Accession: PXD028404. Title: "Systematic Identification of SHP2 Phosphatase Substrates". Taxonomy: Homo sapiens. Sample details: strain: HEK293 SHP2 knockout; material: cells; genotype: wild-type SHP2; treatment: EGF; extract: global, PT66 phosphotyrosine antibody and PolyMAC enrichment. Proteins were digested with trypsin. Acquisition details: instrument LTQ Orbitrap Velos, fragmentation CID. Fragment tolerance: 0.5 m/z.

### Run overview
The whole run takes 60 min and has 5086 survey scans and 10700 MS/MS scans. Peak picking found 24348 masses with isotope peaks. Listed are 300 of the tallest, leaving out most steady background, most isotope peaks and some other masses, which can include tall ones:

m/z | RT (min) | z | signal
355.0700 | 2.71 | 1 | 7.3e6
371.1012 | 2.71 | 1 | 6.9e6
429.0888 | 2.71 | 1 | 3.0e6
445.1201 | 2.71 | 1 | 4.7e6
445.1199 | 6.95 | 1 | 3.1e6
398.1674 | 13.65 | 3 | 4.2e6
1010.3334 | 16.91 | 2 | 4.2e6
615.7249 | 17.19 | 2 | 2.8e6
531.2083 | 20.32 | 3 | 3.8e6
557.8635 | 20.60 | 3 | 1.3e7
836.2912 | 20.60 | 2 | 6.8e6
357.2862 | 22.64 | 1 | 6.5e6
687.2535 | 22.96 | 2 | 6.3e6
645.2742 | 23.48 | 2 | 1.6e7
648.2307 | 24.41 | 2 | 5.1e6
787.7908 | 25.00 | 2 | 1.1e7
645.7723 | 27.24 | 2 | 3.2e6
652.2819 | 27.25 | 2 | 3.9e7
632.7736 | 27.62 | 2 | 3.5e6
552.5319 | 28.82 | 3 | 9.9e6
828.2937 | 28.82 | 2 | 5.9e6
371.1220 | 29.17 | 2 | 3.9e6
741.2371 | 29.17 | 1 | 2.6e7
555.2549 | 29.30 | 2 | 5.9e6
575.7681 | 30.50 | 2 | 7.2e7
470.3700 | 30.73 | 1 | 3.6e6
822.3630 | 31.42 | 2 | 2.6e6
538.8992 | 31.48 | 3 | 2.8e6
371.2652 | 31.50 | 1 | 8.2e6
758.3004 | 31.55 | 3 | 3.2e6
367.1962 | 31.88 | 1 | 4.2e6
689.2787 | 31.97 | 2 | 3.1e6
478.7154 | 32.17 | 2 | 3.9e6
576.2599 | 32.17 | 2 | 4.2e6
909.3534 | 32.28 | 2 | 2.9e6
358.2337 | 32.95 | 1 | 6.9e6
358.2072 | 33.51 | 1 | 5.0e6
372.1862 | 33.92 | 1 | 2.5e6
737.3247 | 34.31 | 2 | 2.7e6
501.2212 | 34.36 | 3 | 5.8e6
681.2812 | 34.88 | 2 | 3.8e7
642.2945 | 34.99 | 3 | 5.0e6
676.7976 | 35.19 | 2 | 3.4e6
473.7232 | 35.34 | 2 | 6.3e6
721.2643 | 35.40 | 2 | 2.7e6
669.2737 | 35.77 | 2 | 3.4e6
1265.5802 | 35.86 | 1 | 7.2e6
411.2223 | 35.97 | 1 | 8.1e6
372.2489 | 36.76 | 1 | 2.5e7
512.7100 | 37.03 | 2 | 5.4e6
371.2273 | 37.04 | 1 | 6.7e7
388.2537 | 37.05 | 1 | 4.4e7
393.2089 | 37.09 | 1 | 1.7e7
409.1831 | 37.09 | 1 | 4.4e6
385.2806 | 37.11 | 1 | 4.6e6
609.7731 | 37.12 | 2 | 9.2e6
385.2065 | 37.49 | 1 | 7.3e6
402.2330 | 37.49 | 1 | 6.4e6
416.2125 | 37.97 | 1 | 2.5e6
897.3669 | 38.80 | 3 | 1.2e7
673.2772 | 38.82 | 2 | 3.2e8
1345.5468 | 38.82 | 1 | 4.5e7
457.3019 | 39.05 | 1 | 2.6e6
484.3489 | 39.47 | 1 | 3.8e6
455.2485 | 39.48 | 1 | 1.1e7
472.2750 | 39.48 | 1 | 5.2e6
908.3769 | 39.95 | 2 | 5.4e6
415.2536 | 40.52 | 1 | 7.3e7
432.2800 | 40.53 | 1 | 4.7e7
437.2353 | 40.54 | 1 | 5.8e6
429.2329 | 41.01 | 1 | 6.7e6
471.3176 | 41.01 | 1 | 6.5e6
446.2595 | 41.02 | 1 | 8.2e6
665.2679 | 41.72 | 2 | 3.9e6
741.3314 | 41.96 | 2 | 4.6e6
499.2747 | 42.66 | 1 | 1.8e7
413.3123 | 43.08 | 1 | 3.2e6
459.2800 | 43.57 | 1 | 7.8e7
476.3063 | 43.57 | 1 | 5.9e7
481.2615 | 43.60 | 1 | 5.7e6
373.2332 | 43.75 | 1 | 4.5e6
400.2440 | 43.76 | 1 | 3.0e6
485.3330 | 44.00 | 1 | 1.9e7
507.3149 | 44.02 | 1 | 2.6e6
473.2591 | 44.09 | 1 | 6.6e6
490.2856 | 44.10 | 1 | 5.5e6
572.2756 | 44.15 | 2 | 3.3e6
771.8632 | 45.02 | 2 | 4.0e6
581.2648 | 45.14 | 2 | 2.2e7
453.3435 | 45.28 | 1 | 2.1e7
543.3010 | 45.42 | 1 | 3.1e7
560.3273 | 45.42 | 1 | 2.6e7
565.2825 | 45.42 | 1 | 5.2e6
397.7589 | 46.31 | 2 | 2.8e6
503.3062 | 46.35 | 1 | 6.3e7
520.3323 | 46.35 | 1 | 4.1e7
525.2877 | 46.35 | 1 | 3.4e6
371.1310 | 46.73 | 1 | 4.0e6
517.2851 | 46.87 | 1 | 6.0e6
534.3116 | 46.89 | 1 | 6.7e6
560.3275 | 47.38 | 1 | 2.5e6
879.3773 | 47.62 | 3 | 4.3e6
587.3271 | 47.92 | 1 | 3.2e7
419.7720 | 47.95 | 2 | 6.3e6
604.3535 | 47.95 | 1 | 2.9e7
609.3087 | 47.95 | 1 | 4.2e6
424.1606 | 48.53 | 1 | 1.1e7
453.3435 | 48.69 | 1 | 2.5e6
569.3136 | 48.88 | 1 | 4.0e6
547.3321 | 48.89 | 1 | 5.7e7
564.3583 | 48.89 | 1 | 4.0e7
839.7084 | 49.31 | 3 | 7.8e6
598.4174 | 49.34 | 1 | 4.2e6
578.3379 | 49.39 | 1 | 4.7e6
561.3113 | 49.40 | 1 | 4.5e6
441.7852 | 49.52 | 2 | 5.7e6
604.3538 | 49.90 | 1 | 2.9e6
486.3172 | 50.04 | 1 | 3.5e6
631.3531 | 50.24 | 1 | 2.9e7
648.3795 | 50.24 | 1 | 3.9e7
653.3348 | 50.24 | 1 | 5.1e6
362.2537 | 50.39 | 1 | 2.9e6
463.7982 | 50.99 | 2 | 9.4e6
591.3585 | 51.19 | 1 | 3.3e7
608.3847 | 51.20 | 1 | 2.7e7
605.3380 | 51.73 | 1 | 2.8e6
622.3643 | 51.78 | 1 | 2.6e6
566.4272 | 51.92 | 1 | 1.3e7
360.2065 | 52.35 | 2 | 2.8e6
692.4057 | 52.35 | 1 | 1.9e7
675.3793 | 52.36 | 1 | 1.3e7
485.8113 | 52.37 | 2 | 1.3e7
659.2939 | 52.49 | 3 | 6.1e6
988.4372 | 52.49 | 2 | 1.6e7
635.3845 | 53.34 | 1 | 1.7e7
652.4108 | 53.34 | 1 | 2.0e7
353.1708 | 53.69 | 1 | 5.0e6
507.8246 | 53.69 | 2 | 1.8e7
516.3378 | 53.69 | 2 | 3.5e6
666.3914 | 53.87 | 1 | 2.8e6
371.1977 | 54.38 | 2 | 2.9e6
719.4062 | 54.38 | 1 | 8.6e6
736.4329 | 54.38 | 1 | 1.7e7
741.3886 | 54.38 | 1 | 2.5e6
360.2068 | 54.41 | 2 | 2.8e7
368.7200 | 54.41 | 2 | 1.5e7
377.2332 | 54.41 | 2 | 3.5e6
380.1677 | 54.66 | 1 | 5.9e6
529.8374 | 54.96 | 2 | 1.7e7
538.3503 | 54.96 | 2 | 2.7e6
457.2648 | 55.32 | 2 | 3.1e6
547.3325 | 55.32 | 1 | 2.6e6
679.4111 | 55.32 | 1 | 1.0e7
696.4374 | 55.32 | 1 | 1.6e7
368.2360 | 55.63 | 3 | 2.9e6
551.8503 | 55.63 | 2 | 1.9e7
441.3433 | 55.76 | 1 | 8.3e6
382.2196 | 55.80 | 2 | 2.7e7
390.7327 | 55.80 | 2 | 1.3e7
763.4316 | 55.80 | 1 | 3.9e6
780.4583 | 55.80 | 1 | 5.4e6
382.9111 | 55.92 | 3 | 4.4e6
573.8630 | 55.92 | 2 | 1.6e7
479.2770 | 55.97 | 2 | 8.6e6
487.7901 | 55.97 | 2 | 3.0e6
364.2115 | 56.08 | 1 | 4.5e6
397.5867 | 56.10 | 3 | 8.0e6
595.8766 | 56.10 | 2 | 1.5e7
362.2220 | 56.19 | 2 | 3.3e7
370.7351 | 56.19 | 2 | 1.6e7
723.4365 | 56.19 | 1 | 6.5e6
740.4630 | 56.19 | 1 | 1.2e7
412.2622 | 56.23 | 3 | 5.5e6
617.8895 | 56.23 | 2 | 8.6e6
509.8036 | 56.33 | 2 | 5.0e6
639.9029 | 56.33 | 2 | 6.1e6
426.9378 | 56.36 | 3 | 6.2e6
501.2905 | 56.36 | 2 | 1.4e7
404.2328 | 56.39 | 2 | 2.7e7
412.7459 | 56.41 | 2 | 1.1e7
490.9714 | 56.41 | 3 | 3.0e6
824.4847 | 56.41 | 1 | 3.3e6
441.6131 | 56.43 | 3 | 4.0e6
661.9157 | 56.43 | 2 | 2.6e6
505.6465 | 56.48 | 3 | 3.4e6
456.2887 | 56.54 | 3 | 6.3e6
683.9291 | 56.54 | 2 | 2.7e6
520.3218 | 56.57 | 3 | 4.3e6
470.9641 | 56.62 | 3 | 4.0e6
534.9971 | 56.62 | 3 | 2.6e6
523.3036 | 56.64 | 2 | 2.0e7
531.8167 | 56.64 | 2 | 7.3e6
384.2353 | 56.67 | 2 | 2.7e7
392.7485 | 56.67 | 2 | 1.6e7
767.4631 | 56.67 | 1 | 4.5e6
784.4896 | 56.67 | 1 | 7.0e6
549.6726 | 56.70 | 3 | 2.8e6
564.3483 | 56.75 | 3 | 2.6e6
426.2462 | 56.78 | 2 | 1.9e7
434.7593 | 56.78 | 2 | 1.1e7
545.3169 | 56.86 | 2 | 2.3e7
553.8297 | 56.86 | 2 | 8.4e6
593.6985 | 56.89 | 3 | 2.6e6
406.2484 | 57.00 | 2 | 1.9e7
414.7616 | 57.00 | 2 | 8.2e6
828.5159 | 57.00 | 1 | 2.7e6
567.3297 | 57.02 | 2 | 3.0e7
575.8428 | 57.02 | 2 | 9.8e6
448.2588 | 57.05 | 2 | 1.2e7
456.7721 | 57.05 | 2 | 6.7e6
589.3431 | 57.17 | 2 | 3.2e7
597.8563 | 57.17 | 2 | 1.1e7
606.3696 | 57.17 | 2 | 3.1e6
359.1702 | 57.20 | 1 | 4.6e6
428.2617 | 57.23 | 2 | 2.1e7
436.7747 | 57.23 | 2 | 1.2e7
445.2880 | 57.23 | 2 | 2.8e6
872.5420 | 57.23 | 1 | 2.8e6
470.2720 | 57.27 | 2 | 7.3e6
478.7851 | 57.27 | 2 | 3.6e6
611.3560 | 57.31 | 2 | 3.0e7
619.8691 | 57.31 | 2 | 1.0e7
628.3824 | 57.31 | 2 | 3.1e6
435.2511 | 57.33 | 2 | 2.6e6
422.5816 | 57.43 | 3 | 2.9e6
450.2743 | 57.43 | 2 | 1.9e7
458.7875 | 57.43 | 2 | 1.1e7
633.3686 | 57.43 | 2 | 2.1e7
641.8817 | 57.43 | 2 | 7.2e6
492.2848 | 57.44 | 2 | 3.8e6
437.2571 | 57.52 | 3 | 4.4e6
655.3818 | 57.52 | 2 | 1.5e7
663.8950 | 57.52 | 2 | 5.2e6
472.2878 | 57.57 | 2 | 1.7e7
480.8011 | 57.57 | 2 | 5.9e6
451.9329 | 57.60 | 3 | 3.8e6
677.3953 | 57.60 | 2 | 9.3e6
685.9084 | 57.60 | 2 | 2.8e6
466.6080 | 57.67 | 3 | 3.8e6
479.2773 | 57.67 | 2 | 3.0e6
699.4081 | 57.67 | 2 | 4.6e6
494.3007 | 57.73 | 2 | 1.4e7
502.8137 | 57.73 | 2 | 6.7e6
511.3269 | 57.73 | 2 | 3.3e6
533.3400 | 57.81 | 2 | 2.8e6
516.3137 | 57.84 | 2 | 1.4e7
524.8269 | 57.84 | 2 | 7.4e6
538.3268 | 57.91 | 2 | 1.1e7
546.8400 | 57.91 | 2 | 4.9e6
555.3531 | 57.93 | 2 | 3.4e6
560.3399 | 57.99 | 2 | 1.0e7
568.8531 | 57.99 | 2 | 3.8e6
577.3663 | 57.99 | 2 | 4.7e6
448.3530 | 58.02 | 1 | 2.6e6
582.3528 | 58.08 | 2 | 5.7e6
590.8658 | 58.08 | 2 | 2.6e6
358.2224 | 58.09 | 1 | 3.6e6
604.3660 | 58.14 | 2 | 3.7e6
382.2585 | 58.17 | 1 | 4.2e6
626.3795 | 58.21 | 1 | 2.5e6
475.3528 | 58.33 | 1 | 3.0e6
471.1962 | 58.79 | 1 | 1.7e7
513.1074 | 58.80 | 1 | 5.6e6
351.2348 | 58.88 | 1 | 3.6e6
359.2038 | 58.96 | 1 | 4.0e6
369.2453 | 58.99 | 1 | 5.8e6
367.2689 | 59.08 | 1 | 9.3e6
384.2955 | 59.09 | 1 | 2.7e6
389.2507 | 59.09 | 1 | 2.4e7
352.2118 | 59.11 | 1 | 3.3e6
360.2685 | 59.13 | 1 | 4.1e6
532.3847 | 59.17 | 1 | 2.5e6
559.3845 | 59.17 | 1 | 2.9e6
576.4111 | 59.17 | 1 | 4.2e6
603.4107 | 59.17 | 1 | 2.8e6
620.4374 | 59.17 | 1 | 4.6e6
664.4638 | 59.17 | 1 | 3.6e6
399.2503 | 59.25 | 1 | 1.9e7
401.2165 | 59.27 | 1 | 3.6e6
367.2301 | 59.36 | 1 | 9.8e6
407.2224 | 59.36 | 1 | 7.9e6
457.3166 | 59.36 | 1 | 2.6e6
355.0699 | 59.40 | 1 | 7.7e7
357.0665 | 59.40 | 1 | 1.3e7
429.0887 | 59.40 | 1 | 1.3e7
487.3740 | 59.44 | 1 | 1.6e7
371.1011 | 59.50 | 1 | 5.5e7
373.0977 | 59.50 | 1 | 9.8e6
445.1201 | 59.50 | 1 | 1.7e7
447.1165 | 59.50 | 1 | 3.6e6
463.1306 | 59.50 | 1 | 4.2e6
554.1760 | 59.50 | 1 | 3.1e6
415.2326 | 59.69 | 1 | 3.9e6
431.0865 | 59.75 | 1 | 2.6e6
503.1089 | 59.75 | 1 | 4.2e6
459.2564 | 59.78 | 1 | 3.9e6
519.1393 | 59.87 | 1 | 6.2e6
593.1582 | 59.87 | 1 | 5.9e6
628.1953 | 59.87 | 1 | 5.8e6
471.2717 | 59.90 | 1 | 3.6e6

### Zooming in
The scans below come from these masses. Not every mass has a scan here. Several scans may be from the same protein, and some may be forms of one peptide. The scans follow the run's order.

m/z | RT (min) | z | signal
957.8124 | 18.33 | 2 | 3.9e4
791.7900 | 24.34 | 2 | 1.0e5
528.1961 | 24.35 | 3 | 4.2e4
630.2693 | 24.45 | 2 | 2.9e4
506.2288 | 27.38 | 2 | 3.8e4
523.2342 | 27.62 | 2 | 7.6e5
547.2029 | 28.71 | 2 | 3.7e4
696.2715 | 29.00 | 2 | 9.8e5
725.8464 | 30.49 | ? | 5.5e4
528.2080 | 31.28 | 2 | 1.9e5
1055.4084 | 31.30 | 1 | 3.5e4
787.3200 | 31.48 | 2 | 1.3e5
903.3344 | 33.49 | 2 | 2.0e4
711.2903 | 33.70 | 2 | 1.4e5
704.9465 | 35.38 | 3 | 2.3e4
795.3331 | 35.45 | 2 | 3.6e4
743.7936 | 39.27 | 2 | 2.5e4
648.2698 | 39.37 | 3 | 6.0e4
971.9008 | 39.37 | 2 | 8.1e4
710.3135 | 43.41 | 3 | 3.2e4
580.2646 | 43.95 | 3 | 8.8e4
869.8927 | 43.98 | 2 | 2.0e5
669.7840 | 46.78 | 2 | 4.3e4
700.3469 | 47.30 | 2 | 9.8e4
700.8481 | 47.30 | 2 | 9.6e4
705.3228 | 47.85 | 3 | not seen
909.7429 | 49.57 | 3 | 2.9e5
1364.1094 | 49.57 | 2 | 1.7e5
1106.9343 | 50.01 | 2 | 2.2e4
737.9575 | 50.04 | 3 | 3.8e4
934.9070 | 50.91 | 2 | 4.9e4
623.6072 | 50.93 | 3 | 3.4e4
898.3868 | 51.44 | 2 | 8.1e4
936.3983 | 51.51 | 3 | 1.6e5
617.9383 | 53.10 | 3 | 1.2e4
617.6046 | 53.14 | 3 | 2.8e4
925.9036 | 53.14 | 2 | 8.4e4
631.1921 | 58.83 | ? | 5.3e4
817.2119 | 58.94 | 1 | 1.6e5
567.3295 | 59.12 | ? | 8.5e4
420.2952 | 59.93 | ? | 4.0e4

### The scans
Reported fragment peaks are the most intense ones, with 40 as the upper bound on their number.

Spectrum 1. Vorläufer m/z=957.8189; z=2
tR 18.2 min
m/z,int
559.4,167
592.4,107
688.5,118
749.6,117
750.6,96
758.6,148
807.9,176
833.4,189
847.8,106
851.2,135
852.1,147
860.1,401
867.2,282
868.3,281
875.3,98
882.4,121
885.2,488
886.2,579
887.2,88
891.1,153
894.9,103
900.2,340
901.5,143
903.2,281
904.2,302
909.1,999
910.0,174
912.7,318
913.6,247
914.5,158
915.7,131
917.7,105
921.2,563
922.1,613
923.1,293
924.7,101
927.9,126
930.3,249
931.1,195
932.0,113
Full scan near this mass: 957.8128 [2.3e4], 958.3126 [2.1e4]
What each peak is:
m/z 592.4: y5
m/z 559.4: b5
m/z 833.4: y8-H3PO4
m/z 909.1: prec-H3PO4++
Assignment: SDVQEES[+79.9663]EGS[+79.9663]DTDDNK
Match probability: 20%
Other contenders: S[+79.9663]DVQEESEGS[+79.9663]DTDDNK - 10%; SDVQEES[+79.9663]EGSDT[+79.9663]DDNK - 5%; SDVQEESEGS[+79.9663]DT[+79.9663]DDNK - 5%; other - 60%
Protein: Tyrosine-protein kinase BAZ1B (BAZ1B, Q9UIG0), if the peptide is right

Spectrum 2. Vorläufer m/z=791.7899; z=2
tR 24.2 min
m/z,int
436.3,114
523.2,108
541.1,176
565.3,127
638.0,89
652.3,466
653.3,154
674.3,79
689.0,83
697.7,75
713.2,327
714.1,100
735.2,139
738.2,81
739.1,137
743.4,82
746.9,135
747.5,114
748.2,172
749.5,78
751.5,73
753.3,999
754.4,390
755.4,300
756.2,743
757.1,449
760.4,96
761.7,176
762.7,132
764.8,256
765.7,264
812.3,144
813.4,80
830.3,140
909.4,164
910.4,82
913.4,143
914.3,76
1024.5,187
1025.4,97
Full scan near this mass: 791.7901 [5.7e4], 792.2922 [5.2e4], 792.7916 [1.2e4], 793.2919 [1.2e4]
What each peak is:
m/z 436.3: y3 +NM[+15.9949]R
m/z 565.3: y4 +E
m/z 652.3: y5 +S
m/z 753.3: y6 +T
m/z 909.4: y8 +GV
m/z 1024.5: y9 +D
m/z 674.3: b5
m/z 830.3: b7 +GV
m/z 541.1: b4-H2O
m/z 713.2: b6-H2O
m/z 812.3: b7-H2O
m/z 913.4: b8-H2O
m/z 653.3: y5 M+1
m/z 714.1: b6-H2O M+1
m/z 754.4: y6 M+1
m/z 813.4: b7-H2O M+1
m/z 910.4: y8 M+1
m/z 1025.4: y9 M+1
Assignment: EDAY[+79.9663]DGVTSENM[+15.9949]R
Match probability: 99%
Protein: Transmembrane protein 106B (TMEM106B, Q9NUM4)

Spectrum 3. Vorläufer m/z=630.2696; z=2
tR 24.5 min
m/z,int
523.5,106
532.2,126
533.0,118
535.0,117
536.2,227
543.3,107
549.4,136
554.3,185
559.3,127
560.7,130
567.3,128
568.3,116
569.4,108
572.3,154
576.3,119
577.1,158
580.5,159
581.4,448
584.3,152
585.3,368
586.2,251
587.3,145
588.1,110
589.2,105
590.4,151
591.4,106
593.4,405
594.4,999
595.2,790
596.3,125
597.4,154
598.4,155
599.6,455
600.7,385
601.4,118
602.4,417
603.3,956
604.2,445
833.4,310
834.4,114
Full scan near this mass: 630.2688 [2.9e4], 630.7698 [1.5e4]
What each peak is:
m/z 590.4: y5
m/z 833.4: y6 +Y[+79.9663]
m/z 834.4: y6 M+1
Assignment: VNNVY[+79.9663]DVDNK
Match probability: 90%
Protein: Ribosome quality control complex subunit NEMF (NEMF, O60524)

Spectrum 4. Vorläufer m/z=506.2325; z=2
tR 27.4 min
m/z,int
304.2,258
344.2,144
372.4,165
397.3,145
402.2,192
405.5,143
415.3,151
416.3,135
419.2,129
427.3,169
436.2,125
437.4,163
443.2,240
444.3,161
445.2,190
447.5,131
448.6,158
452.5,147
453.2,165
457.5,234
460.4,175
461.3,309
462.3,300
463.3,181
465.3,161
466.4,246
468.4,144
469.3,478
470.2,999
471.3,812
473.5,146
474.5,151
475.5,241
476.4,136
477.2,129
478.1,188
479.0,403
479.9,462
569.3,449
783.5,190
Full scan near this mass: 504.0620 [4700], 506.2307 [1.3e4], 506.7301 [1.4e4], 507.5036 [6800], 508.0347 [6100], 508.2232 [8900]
What each peak is:
m/z 470.2: y3 +NT[+79.9663]R
m/z 569.3: y4 +V
m/z 783.5: y6 +DV
m/z 344.2: b3 +IDD
m/z 443.2: b4 +V
m/z 453.2: y3-NH3
m/z 457.5: prec-H3PO4++
Assignment: IDDVVNT[+79.9663]R
Match probability: 90%
Protein: T-complex protein 1 subunit delta (CCT4, P50991)

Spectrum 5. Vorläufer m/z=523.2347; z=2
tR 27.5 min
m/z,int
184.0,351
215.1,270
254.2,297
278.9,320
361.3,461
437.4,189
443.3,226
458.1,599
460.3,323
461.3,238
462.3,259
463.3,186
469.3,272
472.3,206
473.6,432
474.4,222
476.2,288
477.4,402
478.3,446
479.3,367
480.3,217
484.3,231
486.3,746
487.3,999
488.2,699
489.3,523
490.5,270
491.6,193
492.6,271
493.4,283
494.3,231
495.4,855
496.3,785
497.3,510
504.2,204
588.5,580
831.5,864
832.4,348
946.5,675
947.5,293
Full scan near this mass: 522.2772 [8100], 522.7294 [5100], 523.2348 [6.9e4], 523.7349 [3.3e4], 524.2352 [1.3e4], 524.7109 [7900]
What each peak is:
m/z 361.3: y3 +VDK
m/z 588.5: y5 +VQ
m/z 831.5: y6 +Y[+79.9663]
m/z 946.5: y7 +D
m/z 473.6: y7++
m/z 215.1: b2 +VD
m/z 458.1: b3 +Y[+79.9663]
m/z 472.3: y4-NH3
m/z 832.4: y6 M+1
m/z 947.5: y7 M+1
Assignment: VDY[+79.9663]VQVDK
Match probability: 99%
Protein: GRB2-associated-binding protein 2 (GAB2, Q9UQC2)

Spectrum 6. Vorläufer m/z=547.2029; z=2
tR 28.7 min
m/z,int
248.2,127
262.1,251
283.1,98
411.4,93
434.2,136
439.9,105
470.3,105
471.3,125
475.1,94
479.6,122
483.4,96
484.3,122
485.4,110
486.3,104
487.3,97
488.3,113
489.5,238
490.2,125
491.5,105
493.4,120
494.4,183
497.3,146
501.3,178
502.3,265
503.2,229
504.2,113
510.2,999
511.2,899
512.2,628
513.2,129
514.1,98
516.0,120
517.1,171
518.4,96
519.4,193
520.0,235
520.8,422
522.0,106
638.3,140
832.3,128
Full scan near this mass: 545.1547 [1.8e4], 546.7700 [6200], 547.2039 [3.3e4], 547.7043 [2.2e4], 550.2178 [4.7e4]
What each peak is:
m/z 262.1: y2 +SR
m/z 434.2: y4 +GD
m/z 638.3: y6 +GF
m/z 832.3: b7
Assignment: DPY[+79.9663]GFGDSR
Match probability: 90%
Protein: Nuclear receptor coactivator 5 (NCOA5, Q9HCD5)

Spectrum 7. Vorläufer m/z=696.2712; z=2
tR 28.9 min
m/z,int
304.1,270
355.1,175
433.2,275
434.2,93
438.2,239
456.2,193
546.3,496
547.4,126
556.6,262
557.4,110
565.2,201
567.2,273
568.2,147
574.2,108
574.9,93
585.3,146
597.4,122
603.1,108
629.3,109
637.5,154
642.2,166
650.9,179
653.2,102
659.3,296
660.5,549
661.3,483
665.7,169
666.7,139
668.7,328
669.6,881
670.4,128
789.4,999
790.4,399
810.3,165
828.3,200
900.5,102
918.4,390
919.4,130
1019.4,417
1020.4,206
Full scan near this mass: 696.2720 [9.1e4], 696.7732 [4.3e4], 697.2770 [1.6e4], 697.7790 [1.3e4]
What each peak is:
m/z 304.1: y2 +ER
m/z 433.2: y3 +E
m/z 546.3: y4 +L
m/z 789.4: y5 +Y[+79.9663]
m/z 918.4: y6 +E
m/z 1019.4: y7 +T
m/z 574.2: y8++ +Q
m/z 603.1: b5
m/z 355.1: b3-H2O
m/z 456.2: b4-H2O
m/z 585.3: b5-H2O
m/z 828.3: b6-H2O
m/z 434.2: y3 M+1
m/z 547.4: y4 M+1
m/z 790.4: y5 M+1
m/z 919.4: y6 M+1
m/z 1020.4: y7 M+1
Assignment: EDQTEY[+79.9663]LEER
Match probability: 99%
Protein: Heat shock protein HSP 90-beta (HSP90AB1, P08238) (or a close relative)

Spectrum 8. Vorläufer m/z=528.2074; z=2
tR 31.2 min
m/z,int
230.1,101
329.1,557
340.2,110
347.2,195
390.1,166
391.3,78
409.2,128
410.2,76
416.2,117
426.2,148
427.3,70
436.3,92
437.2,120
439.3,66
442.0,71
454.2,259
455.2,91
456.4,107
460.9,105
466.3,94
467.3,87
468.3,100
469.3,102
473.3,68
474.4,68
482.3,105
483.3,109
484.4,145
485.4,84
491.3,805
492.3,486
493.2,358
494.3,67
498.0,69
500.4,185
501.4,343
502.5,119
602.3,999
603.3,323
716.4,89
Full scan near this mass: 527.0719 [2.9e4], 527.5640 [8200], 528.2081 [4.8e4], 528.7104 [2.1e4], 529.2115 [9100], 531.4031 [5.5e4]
What each peak is:
m/z 390.1: y2 +Y[+79.9663]K
m/z 602.3: y4 +PD
m/z 716.4: y5 +N
m/z 416.2: y6++ +D
m/z 340.2: b3 +[-17.0265]-QID
m/z 454.2: b4 +N
m/z 436.3: b4-H2O
m/z 437.2: b4-NH3
m/z 455.2: b4 M+1
m/z 603.3: y4 M+1
Assignment: [-17.0265]-QIDNPDY[+79.9663]K
Match probability: 98%
Protein: Calreticulin (CALR, P27797)

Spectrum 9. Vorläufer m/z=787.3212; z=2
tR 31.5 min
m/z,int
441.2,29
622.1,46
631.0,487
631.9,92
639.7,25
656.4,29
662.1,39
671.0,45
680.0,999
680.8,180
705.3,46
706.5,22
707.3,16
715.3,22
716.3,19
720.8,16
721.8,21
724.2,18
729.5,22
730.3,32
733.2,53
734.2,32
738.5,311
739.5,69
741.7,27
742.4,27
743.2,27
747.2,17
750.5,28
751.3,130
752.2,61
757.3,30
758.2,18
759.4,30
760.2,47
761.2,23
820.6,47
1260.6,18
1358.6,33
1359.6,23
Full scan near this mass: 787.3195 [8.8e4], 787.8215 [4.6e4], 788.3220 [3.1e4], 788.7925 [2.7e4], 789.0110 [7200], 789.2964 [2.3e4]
What each peak is:
m/z 705.3: y5
m/z 1358.6: y10
m/z 680.0: y10++
m/z 1260.6: y10-H3PO4
m/z 631.0: y10-H3PO4++
m/z 656.4: b6-H3PO4
m/z 738.5: prec-H3PO4++
m/z 706.5: y5 M+1
m/z 1359.6: y10 M+1
Assignment: SKPPYT[+79.9663]DY[+79.9663]VSTR
Match probability: 50%
Other contenders: SKPPY[+79.9663]TDY[+79.9663]VSTR - 20%; SKPPYT[+79.9663]DYVS[+79.9663]TR - 10%; other - 20%
Protein: Serine/threonine-protein kinase ICK (CILK1, Q9UPZ9), if the peptide is right

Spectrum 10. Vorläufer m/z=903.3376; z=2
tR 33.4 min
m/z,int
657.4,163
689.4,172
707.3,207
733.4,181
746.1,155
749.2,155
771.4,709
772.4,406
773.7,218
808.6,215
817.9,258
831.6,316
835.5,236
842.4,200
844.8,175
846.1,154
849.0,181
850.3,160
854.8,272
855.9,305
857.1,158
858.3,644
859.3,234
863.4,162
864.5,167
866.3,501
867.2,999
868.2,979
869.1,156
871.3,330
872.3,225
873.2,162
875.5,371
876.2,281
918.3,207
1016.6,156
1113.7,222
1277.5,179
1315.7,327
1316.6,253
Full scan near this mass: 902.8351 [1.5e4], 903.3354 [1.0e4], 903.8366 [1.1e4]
What each peak is:
m/z 657.4: y5
m/z 771.4: y6 +N
m/z 1113.7: y8 +Y[+79.9663]V
m/z 1315.7: y10 +SD
m/z 1016.6: b9-H2O
m/z 1277.5: b11-H2O
m/z 772.4: y6 M+1
m/z 1316.6: y10 M+1
Assignment: EADSSSDY[+79.9663]VNM[+15.9949]DFTK at M+1
Match probability: 55%
Other contenders: EADSSS[+79.9663]DYVNM[+15.9949]DFTK at M+1 - 10%; other - 35%
Protein: Insulin receptor substrate 4 (IRS4, O14654), if the peptide is right

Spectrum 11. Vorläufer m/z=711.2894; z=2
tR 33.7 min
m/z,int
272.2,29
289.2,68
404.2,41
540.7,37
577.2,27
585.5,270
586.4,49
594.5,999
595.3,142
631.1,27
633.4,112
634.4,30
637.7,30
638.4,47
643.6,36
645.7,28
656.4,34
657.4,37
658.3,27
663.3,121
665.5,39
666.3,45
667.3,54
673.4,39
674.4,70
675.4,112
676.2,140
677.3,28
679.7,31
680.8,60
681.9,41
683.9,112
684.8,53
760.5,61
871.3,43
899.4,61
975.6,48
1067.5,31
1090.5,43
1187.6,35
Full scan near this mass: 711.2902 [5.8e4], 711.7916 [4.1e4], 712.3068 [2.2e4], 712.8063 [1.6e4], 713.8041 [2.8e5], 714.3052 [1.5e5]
What each peak is:
m/z 289.2: y2 +NR
m/z 404.2: y3 +D
m/z 760.5: y5 +Y[+79.9663]I
m/z 975.6: y7 +SQ
m/z 1090.5: y8 +D
m/z 1187.6: y9 +P
m/z 594.5: y9++
m/z 272.2: y2-NH3
m/z 871.3: y6-NH3
m/z 585.5: y9-H2O++
Assignment: FSPDSQY[+79.9663]IDNR
Match probability: 98%
Protein: Partitioning defective 3 homolog (PARD3, Q8TEW0)

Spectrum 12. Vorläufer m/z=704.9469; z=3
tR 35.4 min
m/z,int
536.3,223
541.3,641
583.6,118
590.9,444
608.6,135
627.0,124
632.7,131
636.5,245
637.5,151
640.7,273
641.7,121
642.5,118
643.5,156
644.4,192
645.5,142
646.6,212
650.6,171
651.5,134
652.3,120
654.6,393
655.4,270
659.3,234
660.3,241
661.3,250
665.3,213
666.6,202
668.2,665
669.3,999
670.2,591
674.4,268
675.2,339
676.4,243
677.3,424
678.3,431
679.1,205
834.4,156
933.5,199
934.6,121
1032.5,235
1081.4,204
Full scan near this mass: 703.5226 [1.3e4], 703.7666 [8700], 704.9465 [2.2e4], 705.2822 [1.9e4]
What each peak is:
m/z 636.5: y5
m/z 1081.4: y8 +SDY[+79.9663]
m/z 541.3: y8++
m/z 590.9: y9++ +V
m/z 640.7: y10++ +V
m/z 834.4: b7
m/z 933.5: b8 +V
m/z 1032.5: b9 +V
m/z 934.6: b8 M+1
Assignment: TDM[+15.9949]DNQIVVSDY[+79.9663]AQM[+15.9949]DR
Match probability: 80%
Other contenders: TDM[+15.9949]DNQIVVS[+79.9663]DYAQM[+15.9949]DR - 10%
Protein: T-complex protein 1 subunit delta (CCT4, P50991)

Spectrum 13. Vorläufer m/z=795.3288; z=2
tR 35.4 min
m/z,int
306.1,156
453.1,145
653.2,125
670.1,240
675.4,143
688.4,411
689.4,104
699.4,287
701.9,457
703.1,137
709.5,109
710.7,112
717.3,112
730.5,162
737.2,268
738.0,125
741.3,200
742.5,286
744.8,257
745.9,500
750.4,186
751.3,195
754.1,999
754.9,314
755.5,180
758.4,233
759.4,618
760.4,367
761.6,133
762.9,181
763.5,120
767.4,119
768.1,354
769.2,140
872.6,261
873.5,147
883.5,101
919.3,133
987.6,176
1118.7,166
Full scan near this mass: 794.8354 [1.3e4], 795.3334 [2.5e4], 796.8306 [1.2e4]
What each peak is:
m/z 688.4: y5
m/z 872.6: y7 +AL
m/z 987.6: y8 +D
m/z 1118.7: y9 +M
m/z 701.9: y11++ +HM[+15.9949]
m/z 730.5: y12++ +G
m/z 717.3: b6
m/z 306.1: b3-H2O
m/z 453.1: b4-H2O
m/z 699.4: b6-H2O
m/z 883.5: b8-H2O
m/z 689.4: y5 M+1
m/z 873.5: y7 M+1
Assignment: EGHM[+15.9949]MDALY[+79.9663]AQVK at M+1
Match probability: 95%
Protein: Partitioning defective 3 homolog (PARD3, Q8TEW0)

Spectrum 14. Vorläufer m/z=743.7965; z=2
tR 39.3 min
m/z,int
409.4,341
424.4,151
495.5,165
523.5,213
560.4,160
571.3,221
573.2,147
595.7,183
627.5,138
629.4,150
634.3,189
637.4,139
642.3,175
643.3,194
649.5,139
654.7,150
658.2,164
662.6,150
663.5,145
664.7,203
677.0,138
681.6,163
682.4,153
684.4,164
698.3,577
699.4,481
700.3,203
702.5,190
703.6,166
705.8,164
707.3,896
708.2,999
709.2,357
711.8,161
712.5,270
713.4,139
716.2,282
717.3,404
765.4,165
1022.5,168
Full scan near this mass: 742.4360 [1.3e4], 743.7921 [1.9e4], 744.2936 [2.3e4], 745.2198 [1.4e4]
What each peak is:
m/z 765.4: y5
m/z 1022.5: y8 +SGL
Assignment: YGEDSGLM[+15.9949]Y[+79.9663]DLK
Match probability: 75%
Other contenders: YGEDS[+79.9663]GLM[+15.9949]YDLK - 10%
Protein: Histidine--tRNA ligase, mitochondrial (HARS2, P49590)

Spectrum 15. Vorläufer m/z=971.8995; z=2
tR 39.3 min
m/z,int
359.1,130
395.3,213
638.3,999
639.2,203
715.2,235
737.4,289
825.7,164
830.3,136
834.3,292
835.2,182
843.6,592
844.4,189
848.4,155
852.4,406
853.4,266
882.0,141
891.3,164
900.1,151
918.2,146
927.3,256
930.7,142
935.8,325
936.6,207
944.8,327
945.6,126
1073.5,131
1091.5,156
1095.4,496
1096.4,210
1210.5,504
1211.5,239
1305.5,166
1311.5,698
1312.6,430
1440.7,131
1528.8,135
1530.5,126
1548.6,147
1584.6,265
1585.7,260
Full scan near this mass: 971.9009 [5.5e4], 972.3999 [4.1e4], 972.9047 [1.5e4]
What each peak is:
m/z 395.3: y3 +TFK
m/z 638.3: y4 +Y[+79.9663]
m/z 737.4: y5 +V
m/z 852.4: y6 +D
m/z 1095.4: y8 +NE
m/z 1210.5: y9 +D
m/z 1311.5: y10 +T
m/z 1440.7: y11 +E
m/z 1584.6: y13 +GS
m/z 843.6: y14++ +T
m/z 900.1: y15++ +L
m/z 359.1: b4
m/z 848.4: b9
m/z 1091.5: b11 +NE
m/z 1305.5: b13 +DV
m/z 1548.6: b14 +Y[+79.9663]
m/z 830.3: b9-H2O
m/z 1073.5: b11-H2O
m/z 1530.5: b14-H2O
m/z 834.3: y6-H2O or y14-H2O++
m/z 639.2: y4 M+1
m/z 853.4: y6 M+1
m/z 1096.4: y8 M+1
m/z 1211.5: y9 M+1
m/z 1312.6: y10 M+1
m/z 1585.7: y13 M+1
Assignment: GSLTGSETDNEDVY[+79.9663]TFK
Match probability: 99%
Protein: GRB2-associated-binding protein 2 (GAB2, Q9UQC2)

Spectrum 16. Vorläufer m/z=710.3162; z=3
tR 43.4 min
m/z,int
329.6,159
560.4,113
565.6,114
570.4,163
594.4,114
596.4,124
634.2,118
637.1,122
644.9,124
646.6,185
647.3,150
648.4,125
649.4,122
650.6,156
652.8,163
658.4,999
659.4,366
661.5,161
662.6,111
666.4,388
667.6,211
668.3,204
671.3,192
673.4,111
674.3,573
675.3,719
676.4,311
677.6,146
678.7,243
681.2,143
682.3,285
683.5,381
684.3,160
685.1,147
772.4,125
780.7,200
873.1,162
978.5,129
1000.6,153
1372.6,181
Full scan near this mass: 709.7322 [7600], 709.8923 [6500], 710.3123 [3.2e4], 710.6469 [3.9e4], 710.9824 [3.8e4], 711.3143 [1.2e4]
What each peak is:
m/z 658.4: y6
m/z 780.7: y13++
m/z 873.1: y15++ +GQ
m/z 570.4: b6
m/z 1372.6: b12
m/z 565.6: y9++ or b11++
m/z 1000.6: y8 or b10
m/z 659.4: y6 M+1
Assignment: SSPLGQNDNSEY[+79.9663]VPM[+15.9949]LPGK
Match probability: 85%
Other contenders: other - 15%
Protein: Insulin receptor substrate 4 (IRS4, O14654)

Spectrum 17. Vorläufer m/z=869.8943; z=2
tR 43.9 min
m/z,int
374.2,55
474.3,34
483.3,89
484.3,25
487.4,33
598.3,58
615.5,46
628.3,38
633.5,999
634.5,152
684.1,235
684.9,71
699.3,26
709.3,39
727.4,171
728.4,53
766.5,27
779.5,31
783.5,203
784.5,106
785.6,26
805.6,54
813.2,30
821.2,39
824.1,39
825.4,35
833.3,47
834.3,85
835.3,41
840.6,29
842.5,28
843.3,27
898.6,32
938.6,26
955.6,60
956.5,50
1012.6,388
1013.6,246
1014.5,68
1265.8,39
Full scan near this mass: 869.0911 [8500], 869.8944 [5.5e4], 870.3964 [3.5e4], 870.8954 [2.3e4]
What each peak is:
m/z 374.2: y3 +AQR
m/z 487.4: y4 +L
m/z 615.5: y5 +Q
m/z 783.5: y7 +PA
m/z 898.6: y8 +D
m/z 955.6: y9 +G
m/z 1012.6: y10 +G
m/z 1265.8: y13 +PGV
m/z 633.5: y13++
m/z 684.1: y14++ +T
m/z 805.6: y15++ +Y[+79.9663]
m/z 474.3: b3 +[+42.0106]-SY[+79.9663]T
m/z 628.3: b5 +PG
m/z 727.4: b6 +V
m/z 598.3: y5-NH3
m/z 938.6: y9-NH3
m/z 709.3: b6-H2O
m/z 699.3: a6
m/z 728.4: b6 M+1
m/z 1013.6: y10 M+1
Assignment: [+42.0106]-SY[+79.9663]TPGVGGDPAQLAQR
Match probability: 95%
Protein: Syntaxin-7 (STX7, O15400)

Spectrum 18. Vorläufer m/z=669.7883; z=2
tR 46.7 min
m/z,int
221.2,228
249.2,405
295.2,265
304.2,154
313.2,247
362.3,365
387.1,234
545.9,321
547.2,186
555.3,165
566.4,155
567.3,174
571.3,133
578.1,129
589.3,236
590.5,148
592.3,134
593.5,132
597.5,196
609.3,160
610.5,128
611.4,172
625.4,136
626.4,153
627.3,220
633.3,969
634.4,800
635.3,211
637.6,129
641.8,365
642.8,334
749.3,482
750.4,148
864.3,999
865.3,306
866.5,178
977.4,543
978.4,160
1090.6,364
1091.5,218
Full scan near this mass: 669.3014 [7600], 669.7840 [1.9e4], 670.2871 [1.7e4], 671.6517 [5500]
What each peak is:
m/z 304.2: y2 +ER
m/z 547.2: y3 +Y[+79.9663]
m/z 749.3: y5 +SD
m/z 864.3: y6 +D
m/z 977.4: y7 +L
m/z 1090.6: y8 +L
m/z 545.9: y8++
m/z 249.2: b2 +TF
m/z 362.3: b3 +L
m/z 221.2: a2
m/z 750.4: y5 M+1
m/z 865.3: y6 M+1
m/z 978.4: y7 M+1
m/z 1091.5: y8 M+1
Assignment: TFLLDSDY[+79.9663]ER
Match probability: 98%
Protein: Myotubularin-related protein 13 (SBF2, Q86WG5) (or a close relative)

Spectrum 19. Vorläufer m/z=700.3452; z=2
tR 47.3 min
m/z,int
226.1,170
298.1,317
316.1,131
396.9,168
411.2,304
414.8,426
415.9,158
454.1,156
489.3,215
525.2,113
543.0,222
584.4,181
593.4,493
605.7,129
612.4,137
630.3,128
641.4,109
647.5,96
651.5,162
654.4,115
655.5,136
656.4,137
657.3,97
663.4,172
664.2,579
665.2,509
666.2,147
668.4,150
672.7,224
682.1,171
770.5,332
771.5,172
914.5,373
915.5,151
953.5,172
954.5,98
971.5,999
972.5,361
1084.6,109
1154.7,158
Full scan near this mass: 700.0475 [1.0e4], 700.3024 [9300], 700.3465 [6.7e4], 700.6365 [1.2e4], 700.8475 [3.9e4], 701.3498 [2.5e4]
What each peak is:
m/z 489.3: y3 +Y[+79.9663]VK
m/z 770.5: y6 +API
m/z 914.5: y8 +GS
m/z 971.5: y9 +G
m/z 1084.6: y10 +I
m/z 543.0: y10++
m/z 593.4: y11++ +T
m/z 316.1: b3 +DVT
m/z 630.3: b7
m/z 1154.7: b11
m/z 953.5: y9-H2O
m/z 298.1: b3-H2O
m/z 411.2: b4-H2O
m/z 525.2: b6-H2O
m/z 612.4: b7-H2O
m/z 584.4: y11-H2O++ or y4-H2O
m/z 771.5: y6 M+1
m/z 915.5: y8 M+1
m/z 972.5: y9 M+1
Assignment: DVTIGGSAPIY[+79.9663]VK
Match probability: 99%
Protein: Partitioning defective 3 homolog (PARD3, Q8TEW0)

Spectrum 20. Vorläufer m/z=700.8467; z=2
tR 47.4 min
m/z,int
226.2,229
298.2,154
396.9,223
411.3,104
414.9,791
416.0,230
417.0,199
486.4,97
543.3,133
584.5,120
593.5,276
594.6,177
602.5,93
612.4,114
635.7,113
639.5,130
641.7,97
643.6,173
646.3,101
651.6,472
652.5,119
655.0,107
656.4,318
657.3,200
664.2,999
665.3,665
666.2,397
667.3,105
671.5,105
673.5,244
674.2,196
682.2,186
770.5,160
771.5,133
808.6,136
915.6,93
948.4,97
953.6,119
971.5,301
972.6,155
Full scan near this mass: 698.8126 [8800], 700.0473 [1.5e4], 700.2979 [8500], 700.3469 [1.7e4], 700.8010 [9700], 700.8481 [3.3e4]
What each peak is:
m/z 602.5: y4
m/z 770.5: y6 +AP
m/z 971.5: y9 +GGS
m/z 593.5: y11++ +TI
m/z 486.4: b5
m/z 543.3: b6 +G
m/z 953.6: y9-H2O
m/z 298.2: b3-H2O
m/z 411.3: b4-H2O
m/z 612.4: b7-H2O
m/z 972.6: y9 M+1
Assignment: DVTIGGSAPIY[+79.9663]VK at M+1
Match probability: 70%
Other contenders: DVTIGGS[+79.9663]APIYVK at M+1 - 5%; other - 25%
Protein: Partitioning defective 3 homolog (PARD3, Q8TEW0), if the peptide is right

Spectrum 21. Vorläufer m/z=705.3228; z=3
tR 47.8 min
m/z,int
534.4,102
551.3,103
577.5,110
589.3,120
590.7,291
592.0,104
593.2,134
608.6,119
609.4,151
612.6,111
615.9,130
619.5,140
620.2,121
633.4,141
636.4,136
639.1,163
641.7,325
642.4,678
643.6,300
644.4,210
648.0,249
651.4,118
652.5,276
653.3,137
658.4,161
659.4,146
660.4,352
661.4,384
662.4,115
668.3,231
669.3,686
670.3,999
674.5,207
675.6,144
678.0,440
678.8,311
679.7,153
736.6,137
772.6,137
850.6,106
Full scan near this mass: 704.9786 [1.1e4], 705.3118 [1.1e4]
What each peak is:
m/z 642.4: y6
m/z 772.6: y13++
m/z 850.6: b15++
m/z 678.0: b12-H2O++
m/z 643.6: y6 M+1
Assignment: SSPLGQNDNSEY[+79.9663]VPMLPGK at M+1
Match probability: 20%
Other contenders: SS[+79.9663]PLGQNDNSEYVPMLPGK at M+1 - 10%; other - 70%
Protein: Insulin receptor substrate 4 (IRS4, O14654), if the peptide is right

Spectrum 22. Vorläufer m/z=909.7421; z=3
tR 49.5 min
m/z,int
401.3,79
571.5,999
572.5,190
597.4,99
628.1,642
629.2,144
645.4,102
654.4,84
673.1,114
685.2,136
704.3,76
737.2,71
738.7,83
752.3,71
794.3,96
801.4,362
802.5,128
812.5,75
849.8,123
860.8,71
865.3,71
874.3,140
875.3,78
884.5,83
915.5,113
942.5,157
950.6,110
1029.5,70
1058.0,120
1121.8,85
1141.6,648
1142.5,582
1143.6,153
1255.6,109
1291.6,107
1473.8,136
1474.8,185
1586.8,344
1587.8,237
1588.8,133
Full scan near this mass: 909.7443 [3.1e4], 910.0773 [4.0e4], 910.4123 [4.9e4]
What each peak is:
m/z 704.3: y5
m/z 801.4: y6 +P
m/z 401.3: y6++
m/z 915.5: y7 +N
m/z 1141.6: y9 +PE
m/z 571.5: y9++
m/z 628.1: y10++ +L
m/z 849.8: y14++
m/z 1058.0: y19++
m/z 1121.8: y21++ +GA
m/z 942.5: b11
m/z 1029.5: b12 +S
m/z 673.1: b15++ +SDL
m/z 1473.8: b16 +E
m/z 737.2: b16++
m/z 1586.8: b17 +L
m/z 794.3: b17++
m/z 884.5: y15-H2O++
m/z 597.4: b7-NH3
m/z 812.5: b10-NH3
m/z 802.5: y6 M+1
m/z 1142.5: y9 M+1
m/z 1587.8: b17 M+1
Assignment: GANDQGASGALSSDLELPENPY[+79.9663]SQVK
Match probability: 85%
Other contenders: other - 15%
Protein: Cingulin (CGN, Q9P2M7)

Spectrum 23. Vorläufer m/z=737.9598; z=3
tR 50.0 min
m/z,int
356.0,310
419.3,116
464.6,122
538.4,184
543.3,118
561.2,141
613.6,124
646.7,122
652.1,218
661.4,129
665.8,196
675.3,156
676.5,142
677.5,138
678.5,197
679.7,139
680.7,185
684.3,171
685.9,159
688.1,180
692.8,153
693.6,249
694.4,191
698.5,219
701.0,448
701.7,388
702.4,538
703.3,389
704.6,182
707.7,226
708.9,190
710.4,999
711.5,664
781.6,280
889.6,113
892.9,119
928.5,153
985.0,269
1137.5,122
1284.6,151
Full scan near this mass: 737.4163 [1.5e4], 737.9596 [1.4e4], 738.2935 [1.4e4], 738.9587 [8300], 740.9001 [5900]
What each peak is:
m/z 613.6: y7
m/z 710.4: y8 +P
m/z 356.0: y8++
m/z 781.6: y9 +A
m/z 464.6: y10++ +M[+15.9949]
m/z 561.2: b5
m/z 1137.5: b9
m/z 1284.6: b10 +F
m/z 892.9: b16++
m/z 985.0: b18++ +AI
m/z 543.3: b5-H2O
m/z 538.4: y11++ or y6-H2O
m/z 928.5: y10 or b17++
Assignment: DNDSESDY[+79.9663]MFM[+15.9949]APGAGAIPK
Match probability: 40%
Other contenders: DNDSES[+79.9663]DYMFM[+15.9949]APGAGAIPK - 40%; DNDS[+79.9663]ESDYMFM[+15.9949]APGAGAIPK - 5%
Protein: Insulin receptor substrate 4 (IRS4, O14654)

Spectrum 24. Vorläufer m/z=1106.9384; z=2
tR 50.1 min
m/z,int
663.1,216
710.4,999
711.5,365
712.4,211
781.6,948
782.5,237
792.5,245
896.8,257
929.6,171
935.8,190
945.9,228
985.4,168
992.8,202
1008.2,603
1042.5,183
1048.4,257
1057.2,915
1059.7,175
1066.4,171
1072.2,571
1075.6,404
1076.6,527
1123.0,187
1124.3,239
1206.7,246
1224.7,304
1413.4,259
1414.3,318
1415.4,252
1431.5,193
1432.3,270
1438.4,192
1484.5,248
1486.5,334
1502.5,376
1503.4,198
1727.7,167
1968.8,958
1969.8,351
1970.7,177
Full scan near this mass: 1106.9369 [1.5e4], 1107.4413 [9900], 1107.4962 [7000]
What each peak is:
m/z 710.4: y8
m/z 781.6: y9 +A
m/z 1075.6: y11 +FM[+15.9949]
m/z 1206.7: y12 +M
m/z 1431.5: b11
m/z 1502.5: b12 +A
m/z 1727.7: b15 +PGA
m/z 1968.8: b18 +GAI
m/z 1413.4: b11-H2O
m/z 1484.5: b12-H2O
m/z 711.5: y8 M+1
m/z 782.5: y9 M+1
m/z 1503.4: b12 M+1
m/z 1969.8: b18 M+1
Assignment: DNDSESDY[+79.9663]MFM[+15.9949]APGAGAIPK at M+1
Match probability: 75%
Other contenders: DNDS[+79.9663]ESDYMFM[+15.9949]APGAGAIPK at M+1 - 5%; DNDSES[+79.9663]DYM[+15.9949]FMAPGAGAIPK at M+1 - 5%; other - 15%
Protein: Insulin receptor substrate 4 (IRS4, O14654)

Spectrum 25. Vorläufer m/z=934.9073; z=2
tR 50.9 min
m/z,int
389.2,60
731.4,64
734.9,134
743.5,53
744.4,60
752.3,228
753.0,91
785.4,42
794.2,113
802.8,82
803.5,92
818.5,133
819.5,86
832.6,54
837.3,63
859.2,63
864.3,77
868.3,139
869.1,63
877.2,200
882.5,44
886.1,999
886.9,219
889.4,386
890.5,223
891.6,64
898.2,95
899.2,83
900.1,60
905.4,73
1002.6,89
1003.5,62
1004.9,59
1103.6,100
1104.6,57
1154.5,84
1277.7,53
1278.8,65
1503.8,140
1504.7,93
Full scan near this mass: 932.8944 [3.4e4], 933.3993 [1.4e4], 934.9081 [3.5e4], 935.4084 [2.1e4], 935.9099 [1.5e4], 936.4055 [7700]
What each peak is:
m/z 389.2: y3 +TLR
m/z 731.4: y5 +Y[+79.9663]V
m/z 818.5: y6 +S
m/z 889.4: y7 +A
m/z 1002.6: y8 +I
m/z 1103.6: y9 +T
m/z 1277.7: y11 +SS
m/z 1503.8: y13 +PE
m/z 752.3: y13++
m/z 802.8: y14++ +T
m/z 743.5: y13-H2O++
m/z 882.5: b9-H3PO4
m/z 886.1: prec-H3PO4++
m/z 819.5: y6 M+1
m/z 890.5: y7 M+1
m/z 1003.5: y8 M+1
m/z 1104.6: y9 M+1
m/z 1504.7: y13 M+1
Assignment: S[+79.9663]PTPESSTIASY[+79.9663]VTLR
Match probability: 90%
Other contenders: SPT[+79.9663]PESSTIASY[+79.9663]VTLR - 5%
Protein: Pleckstrin homology domain-containing family A member 5 (PLEKHA5, Q9HAU0)

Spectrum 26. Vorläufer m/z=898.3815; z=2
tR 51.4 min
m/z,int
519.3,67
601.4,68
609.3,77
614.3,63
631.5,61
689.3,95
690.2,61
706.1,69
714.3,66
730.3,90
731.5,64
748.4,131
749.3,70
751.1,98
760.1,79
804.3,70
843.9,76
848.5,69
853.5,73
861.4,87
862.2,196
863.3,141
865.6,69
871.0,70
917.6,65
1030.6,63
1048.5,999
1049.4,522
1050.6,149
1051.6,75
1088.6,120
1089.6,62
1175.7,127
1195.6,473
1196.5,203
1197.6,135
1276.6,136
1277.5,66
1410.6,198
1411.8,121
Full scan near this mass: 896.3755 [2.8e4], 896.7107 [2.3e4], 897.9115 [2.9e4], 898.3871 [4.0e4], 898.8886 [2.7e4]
What each peak is:
m/z 609.3: y5
m/z 1048.5: y8 +PY[+79.9663]V
m/z 1195.6: y9 +F
m/z 1410.6: y11 +SQ
m/z 706.1: y11++
m/z 601.4: b6
m/z 748.4: b7 +F
m/z 1088.6: b9 +PY[+79.9663]
m/z 1030.6: y8-H2O
m/z 730.3: b7-H2O
m/z 749.3: b7 M+1
m/z 1049.4: y8 M+1
m/z 1089.6: b9 M+1
m/z 1196.5: y9 M+1
Assignment: NGDVSQFPY[+79.9663]VEFTGR
Match probability: 65%
Other contenders: NGDVSQFPYVEFT[+79.9663]GR - 25%
Protein: Transmembrane protein 106B (TMEM106B, Q9NUM4)

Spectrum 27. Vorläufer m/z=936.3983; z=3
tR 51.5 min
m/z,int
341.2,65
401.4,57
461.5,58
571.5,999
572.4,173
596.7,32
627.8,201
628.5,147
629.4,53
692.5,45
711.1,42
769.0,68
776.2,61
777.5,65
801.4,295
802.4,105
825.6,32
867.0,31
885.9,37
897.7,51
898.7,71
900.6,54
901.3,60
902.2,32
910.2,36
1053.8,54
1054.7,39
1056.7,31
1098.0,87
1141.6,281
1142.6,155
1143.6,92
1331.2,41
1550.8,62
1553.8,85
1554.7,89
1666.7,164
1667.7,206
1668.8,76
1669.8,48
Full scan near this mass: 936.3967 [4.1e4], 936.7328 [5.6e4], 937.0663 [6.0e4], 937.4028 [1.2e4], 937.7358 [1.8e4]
What each peak is:
m/z 461.5: y4
m/z 801.4: y6 +PY[+79.9663]
m/z 401.4: y6++
m/z 1141.6: y9 +PEN
m/z 571.5: y9++
m/z 627.8: y10++ +L
m/z 692.5: y11++ +E
m/z 1553.8: b16
m/z 777.5: b16++
m/z 1666.7: b17 +L
m/z 341.2: b4-NH3
m/z 802.4: y6 M+1
m/z 1142.6: y9 M+1
m/z 1554.7: b16 M+1
m/z 1667.7: b17 M+1
Assignment: GANDQGASGALS[+79.9663]SDLELPENPY[+79.9663]SQVK
Match probability: 35%
Other contenders: GANDQGASGALSS[+79.9663]DLELPENPY[+79.9663]SQVK - 30%; GANDQGAS[+79.9663]GALSSDLELPENPY[+79.9663]SQVK - 15%; other - 20%
Protein: Cingulin (CGN, Q9P2M7), if the peptide is right

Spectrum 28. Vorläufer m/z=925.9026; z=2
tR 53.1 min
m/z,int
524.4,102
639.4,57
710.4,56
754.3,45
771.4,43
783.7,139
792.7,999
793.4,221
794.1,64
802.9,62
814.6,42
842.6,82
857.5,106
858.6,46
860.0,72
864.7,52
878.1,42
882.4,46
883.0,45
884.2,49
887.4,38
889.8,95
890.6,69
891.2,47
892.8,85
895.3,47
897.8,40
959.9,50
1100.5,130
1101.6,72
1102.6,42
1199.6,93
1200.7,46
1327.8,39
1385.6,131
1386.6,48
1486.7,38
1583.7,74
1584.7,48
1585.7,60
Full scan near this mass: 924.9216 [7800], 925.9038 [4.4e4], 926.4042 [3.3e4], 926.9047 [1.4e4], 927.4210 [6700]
What each peak is:
m/z 524.4: y4
m/z 639.4: y5 +D
m/z 710.4: y6 +A
m/z 857.5: y7 +F
m/z 1100.5: y8 +Y[+79.9663]
m/z 1199.6: y9 +V
m/z 1385.6: y11 +GE
m/z 1486.7: y12 +T
m/z 1583.7: y13 +P
m/z 792.7: y13++
m/z 1327.8: b12
m/z 783.7: y13-H2O++
m/z 858.6: y7 M+1
m/z 1101.6: y8 M+1
m/z 1200.7: y9 M+1
m/z 1386.6: y11 M+1
m/z 1584.7: y13 M+1
Assignment: APVPTGEVY[+79.9663]FADSFDR
Match probability: 99%
Protein: Calnexin (CANX, P27824)

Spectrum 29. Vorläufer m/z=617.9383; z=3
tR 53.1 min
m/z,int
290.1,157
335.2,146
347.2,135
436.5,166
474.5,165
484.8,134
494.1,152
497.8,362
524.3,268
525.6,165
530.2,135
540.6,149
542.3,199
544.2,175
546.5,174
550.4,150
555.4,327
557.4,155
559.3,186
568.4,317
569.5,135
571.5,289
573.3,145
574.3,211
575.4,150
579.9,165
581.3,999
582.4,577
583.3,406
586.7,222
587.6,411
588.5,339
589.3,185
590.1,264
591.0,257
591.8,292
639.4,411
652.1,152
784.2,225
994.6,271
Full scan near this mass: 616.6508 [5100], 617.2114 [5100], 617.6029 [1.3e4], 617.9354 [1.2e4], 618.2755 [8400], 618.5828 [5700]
What each peak is:
m/z 290.1: y2 +DR
m/z 524.3: y4 +SF
m/z 639.4: y5 +D
m/z 994.6: b9
m/z 497.8: b9++
m/z 571.5: b10++ +F
Assignment: APVPTGEVY[+79.9663]FADSFDR at M+1
Match probability: 65%
Other contenders: other - 35%
Protein: Calnexin (CANX, P27824), if the peptide is right

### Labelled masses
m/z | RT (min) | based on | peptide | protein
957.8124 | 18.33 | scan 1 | SDVQEES[+79.9663]EGS[+79.9663]DTDDNK (only a guess) | BAZ1B, if the peptide is right
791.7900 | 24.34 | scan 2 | EDAY[+79.9663]DGVTSENM[+15.9949]R | TMEM106B
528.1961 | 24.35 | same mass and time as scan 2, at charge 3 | EDAY[+79.9663]DGVTSENM[+15.9949]R | TMEM106B
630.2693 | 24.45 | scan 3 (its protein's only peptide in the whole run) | VNNVY[+79.9663]DVDNK | NEMF (rests on one peptide)
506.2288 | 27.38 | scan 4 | IDDVVNT[+79.9663]R | CCT4
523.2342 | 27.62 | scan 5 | VDY[+79.9663]VQVDK | GAB2
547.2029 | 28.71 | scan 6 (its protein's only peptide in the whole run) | DPY[+79.9663]GFGDSR | NCOA5 (rests on one peptide)
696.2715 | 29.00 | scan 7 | EDQTEY[+79.9663]LEER | HSP90AB1 (or a close relative)
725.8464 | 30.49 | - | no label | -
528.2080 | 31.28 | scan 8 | [-17.0265]-QIDNPDY[+79.9663]K | CALR
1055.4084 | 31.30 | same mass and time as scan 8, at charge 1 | [-17.0265]-QIDNPDY[+79.9663]K | CALR
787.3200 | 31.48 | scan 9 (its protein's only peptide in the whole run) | SKPPYT[+79.9663]DY[+79.9663]VSTR (only a guess) | CILK1, if the peptide is right (rests on one peptide)
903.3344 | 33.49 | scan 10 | EADSSSDY[+79.9663]VNM[+15.9949]DFTK at M+1 (uncertain) | IRS4, if the peptide is right
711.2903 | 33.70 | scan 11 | FSPDSQY[+79.9663]IDNR | PARD3
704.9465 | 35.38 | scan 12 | TDM[+15.9949]DNQIVVSDY[+79.9663]AQM[+15.9949]DR (site uncertain) | CCT4
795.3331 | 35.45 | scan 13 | EGHM[+15.9949]MDALY[+79.9663]AQVK at M+1 | PARD3
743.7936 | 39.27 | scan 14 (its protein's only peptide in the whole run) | YGEDSGLM[+15.9949]Y[+79.9663]DLK (site uncertain) | HARS2 (rests on one peptide)
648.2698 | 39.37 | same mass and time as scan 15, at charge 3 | GSLTGSETDNEDVY[+79.9663]TFK | GAB2
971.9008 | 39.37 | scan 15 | GSLTGSETDNEDVY[+79.9663]TFK | GAB2
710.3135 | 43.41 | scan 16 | SSPLGQNDNSEY[+79.9663]VPM[+15.9949]LPGK | IRS4
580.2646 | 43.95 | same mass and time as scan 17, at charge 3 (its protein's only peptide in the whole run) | [+42.0106]-SY[+79.9663]TPGVGGDPAQLAQR | STX7 (rests on one peptide)
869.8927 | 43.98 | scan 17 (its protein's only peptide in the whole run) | [+42.0106]-SY[+79.9663]TPGVGGDPAQLAQR | STX7 (rests on one peptide)
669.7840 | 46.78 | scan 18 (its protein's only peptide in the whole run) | TFLLDSDY[+79.9663]ER | SBF2 (or a close relative) (rests on one peptide)
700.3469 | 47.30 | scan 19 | DVTIGGSAPIY[+79.9663]VK | PARD3
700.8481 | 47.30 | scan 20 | DVTIGGSAPIY[+79.9663]VK at M+1 (uncertain) | PARD3, if the peptide is right
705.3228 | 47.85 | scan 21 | SSPLGQNDNSEY[+79.9663]VPMLPGK at M+1 (only a guess) | IRS4, if the peptide is right
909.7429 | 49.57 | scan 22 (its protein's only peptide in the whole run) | GANDQGASGALSSDLELPENPY[+79.9663]SQVK | CGN (rests on one peptide)
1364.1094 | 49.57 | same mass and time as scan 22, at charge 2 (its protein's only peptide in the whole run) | GANDQGASGALSSDLELPENPY[+79.9663]SQVK | CGN (rests on one peptide)
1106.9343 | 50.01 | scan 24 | DNDSESDY[+79.9663]MFM[+15.9949]APGAGAIPK at M+1 (site uncertain) | IRS4
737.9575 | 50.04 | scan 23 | DNDSESDY[+79.9663]MFM[+15.9949]APGAGAIPK (site uncertain) | IRS4
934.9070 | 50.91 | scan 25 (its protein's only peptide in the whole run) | S[+79.9663]PTPESSTIASY[+79.9663]VTLR (site uncertain) | PLEKHA5 (rests on one peptide)
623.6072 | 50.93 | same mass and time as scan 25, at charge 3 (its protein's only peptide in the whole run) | S[+79.9663]PTPESSTIASY[+79.9663]VTLR (site uncertain) | PLEKHA5 (rests on one peptide)
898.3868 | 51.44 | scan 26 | NGDVSQFPY[+79.9663]VEFTGR (site uncertain) | TMEM106B
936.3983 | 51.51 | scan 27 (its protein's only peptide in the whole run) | GANDQGASGALS[+79.9663]SDLELPENPY[+79.9663]SQVK (only a guess) | CGN, if the peptide is right (rests on one peptide)
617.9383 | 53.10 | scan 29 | APVPTGEVY[+79.9663]FADSFDR at M+1 (uncertain) | CANX, if the peptide is right
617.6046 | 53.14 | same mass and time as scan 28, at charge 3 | APVPTGEVY[+79.9663]FADSFDR | CANX
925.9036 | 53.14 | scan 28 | APVPTGEVY[+79.9663]FADSFDR | CANX
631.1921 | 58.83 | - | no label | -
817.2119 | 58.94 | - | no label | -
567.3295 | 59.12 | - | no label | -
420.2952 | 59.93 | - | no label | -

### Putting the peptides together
- Scans 2 and 26: 2 peptides of Transmembrane protein 106B (TMEM106B, Q9NUM4). These scans cover residues 15-27 and 42-56 of its 274 residues.
- Scans 4 and 12: 2 peptides of T-complex protein 1 subunit delta (CCT4, P50991). These scans cover residues 258-274 and 532-539 of its 539 residues.
- Scans 5 and 15: 2 peptides of GRB2-associated-binding protein 2 (GAB2, Q9UQC2). These scans cover residues 280-296 and 641-648 of its 676 residues.
- Scans 11, 13 and 19: 3 peptides of Partitioning defective 3 homolog (PARD3, Q8TEW0). These scans cover residues 382-392, 479-491 and 1119-1131 of its 1356 residues. Scan 20 may belong here too.
- Scans 16, 23 and 24: 2 peptides of Insulin receptor substrate 4 (IRS4, O14654). These scans cover residues 772-791 and 817-835 of its 1257 residues. Scans 10 and 21 may belong here too.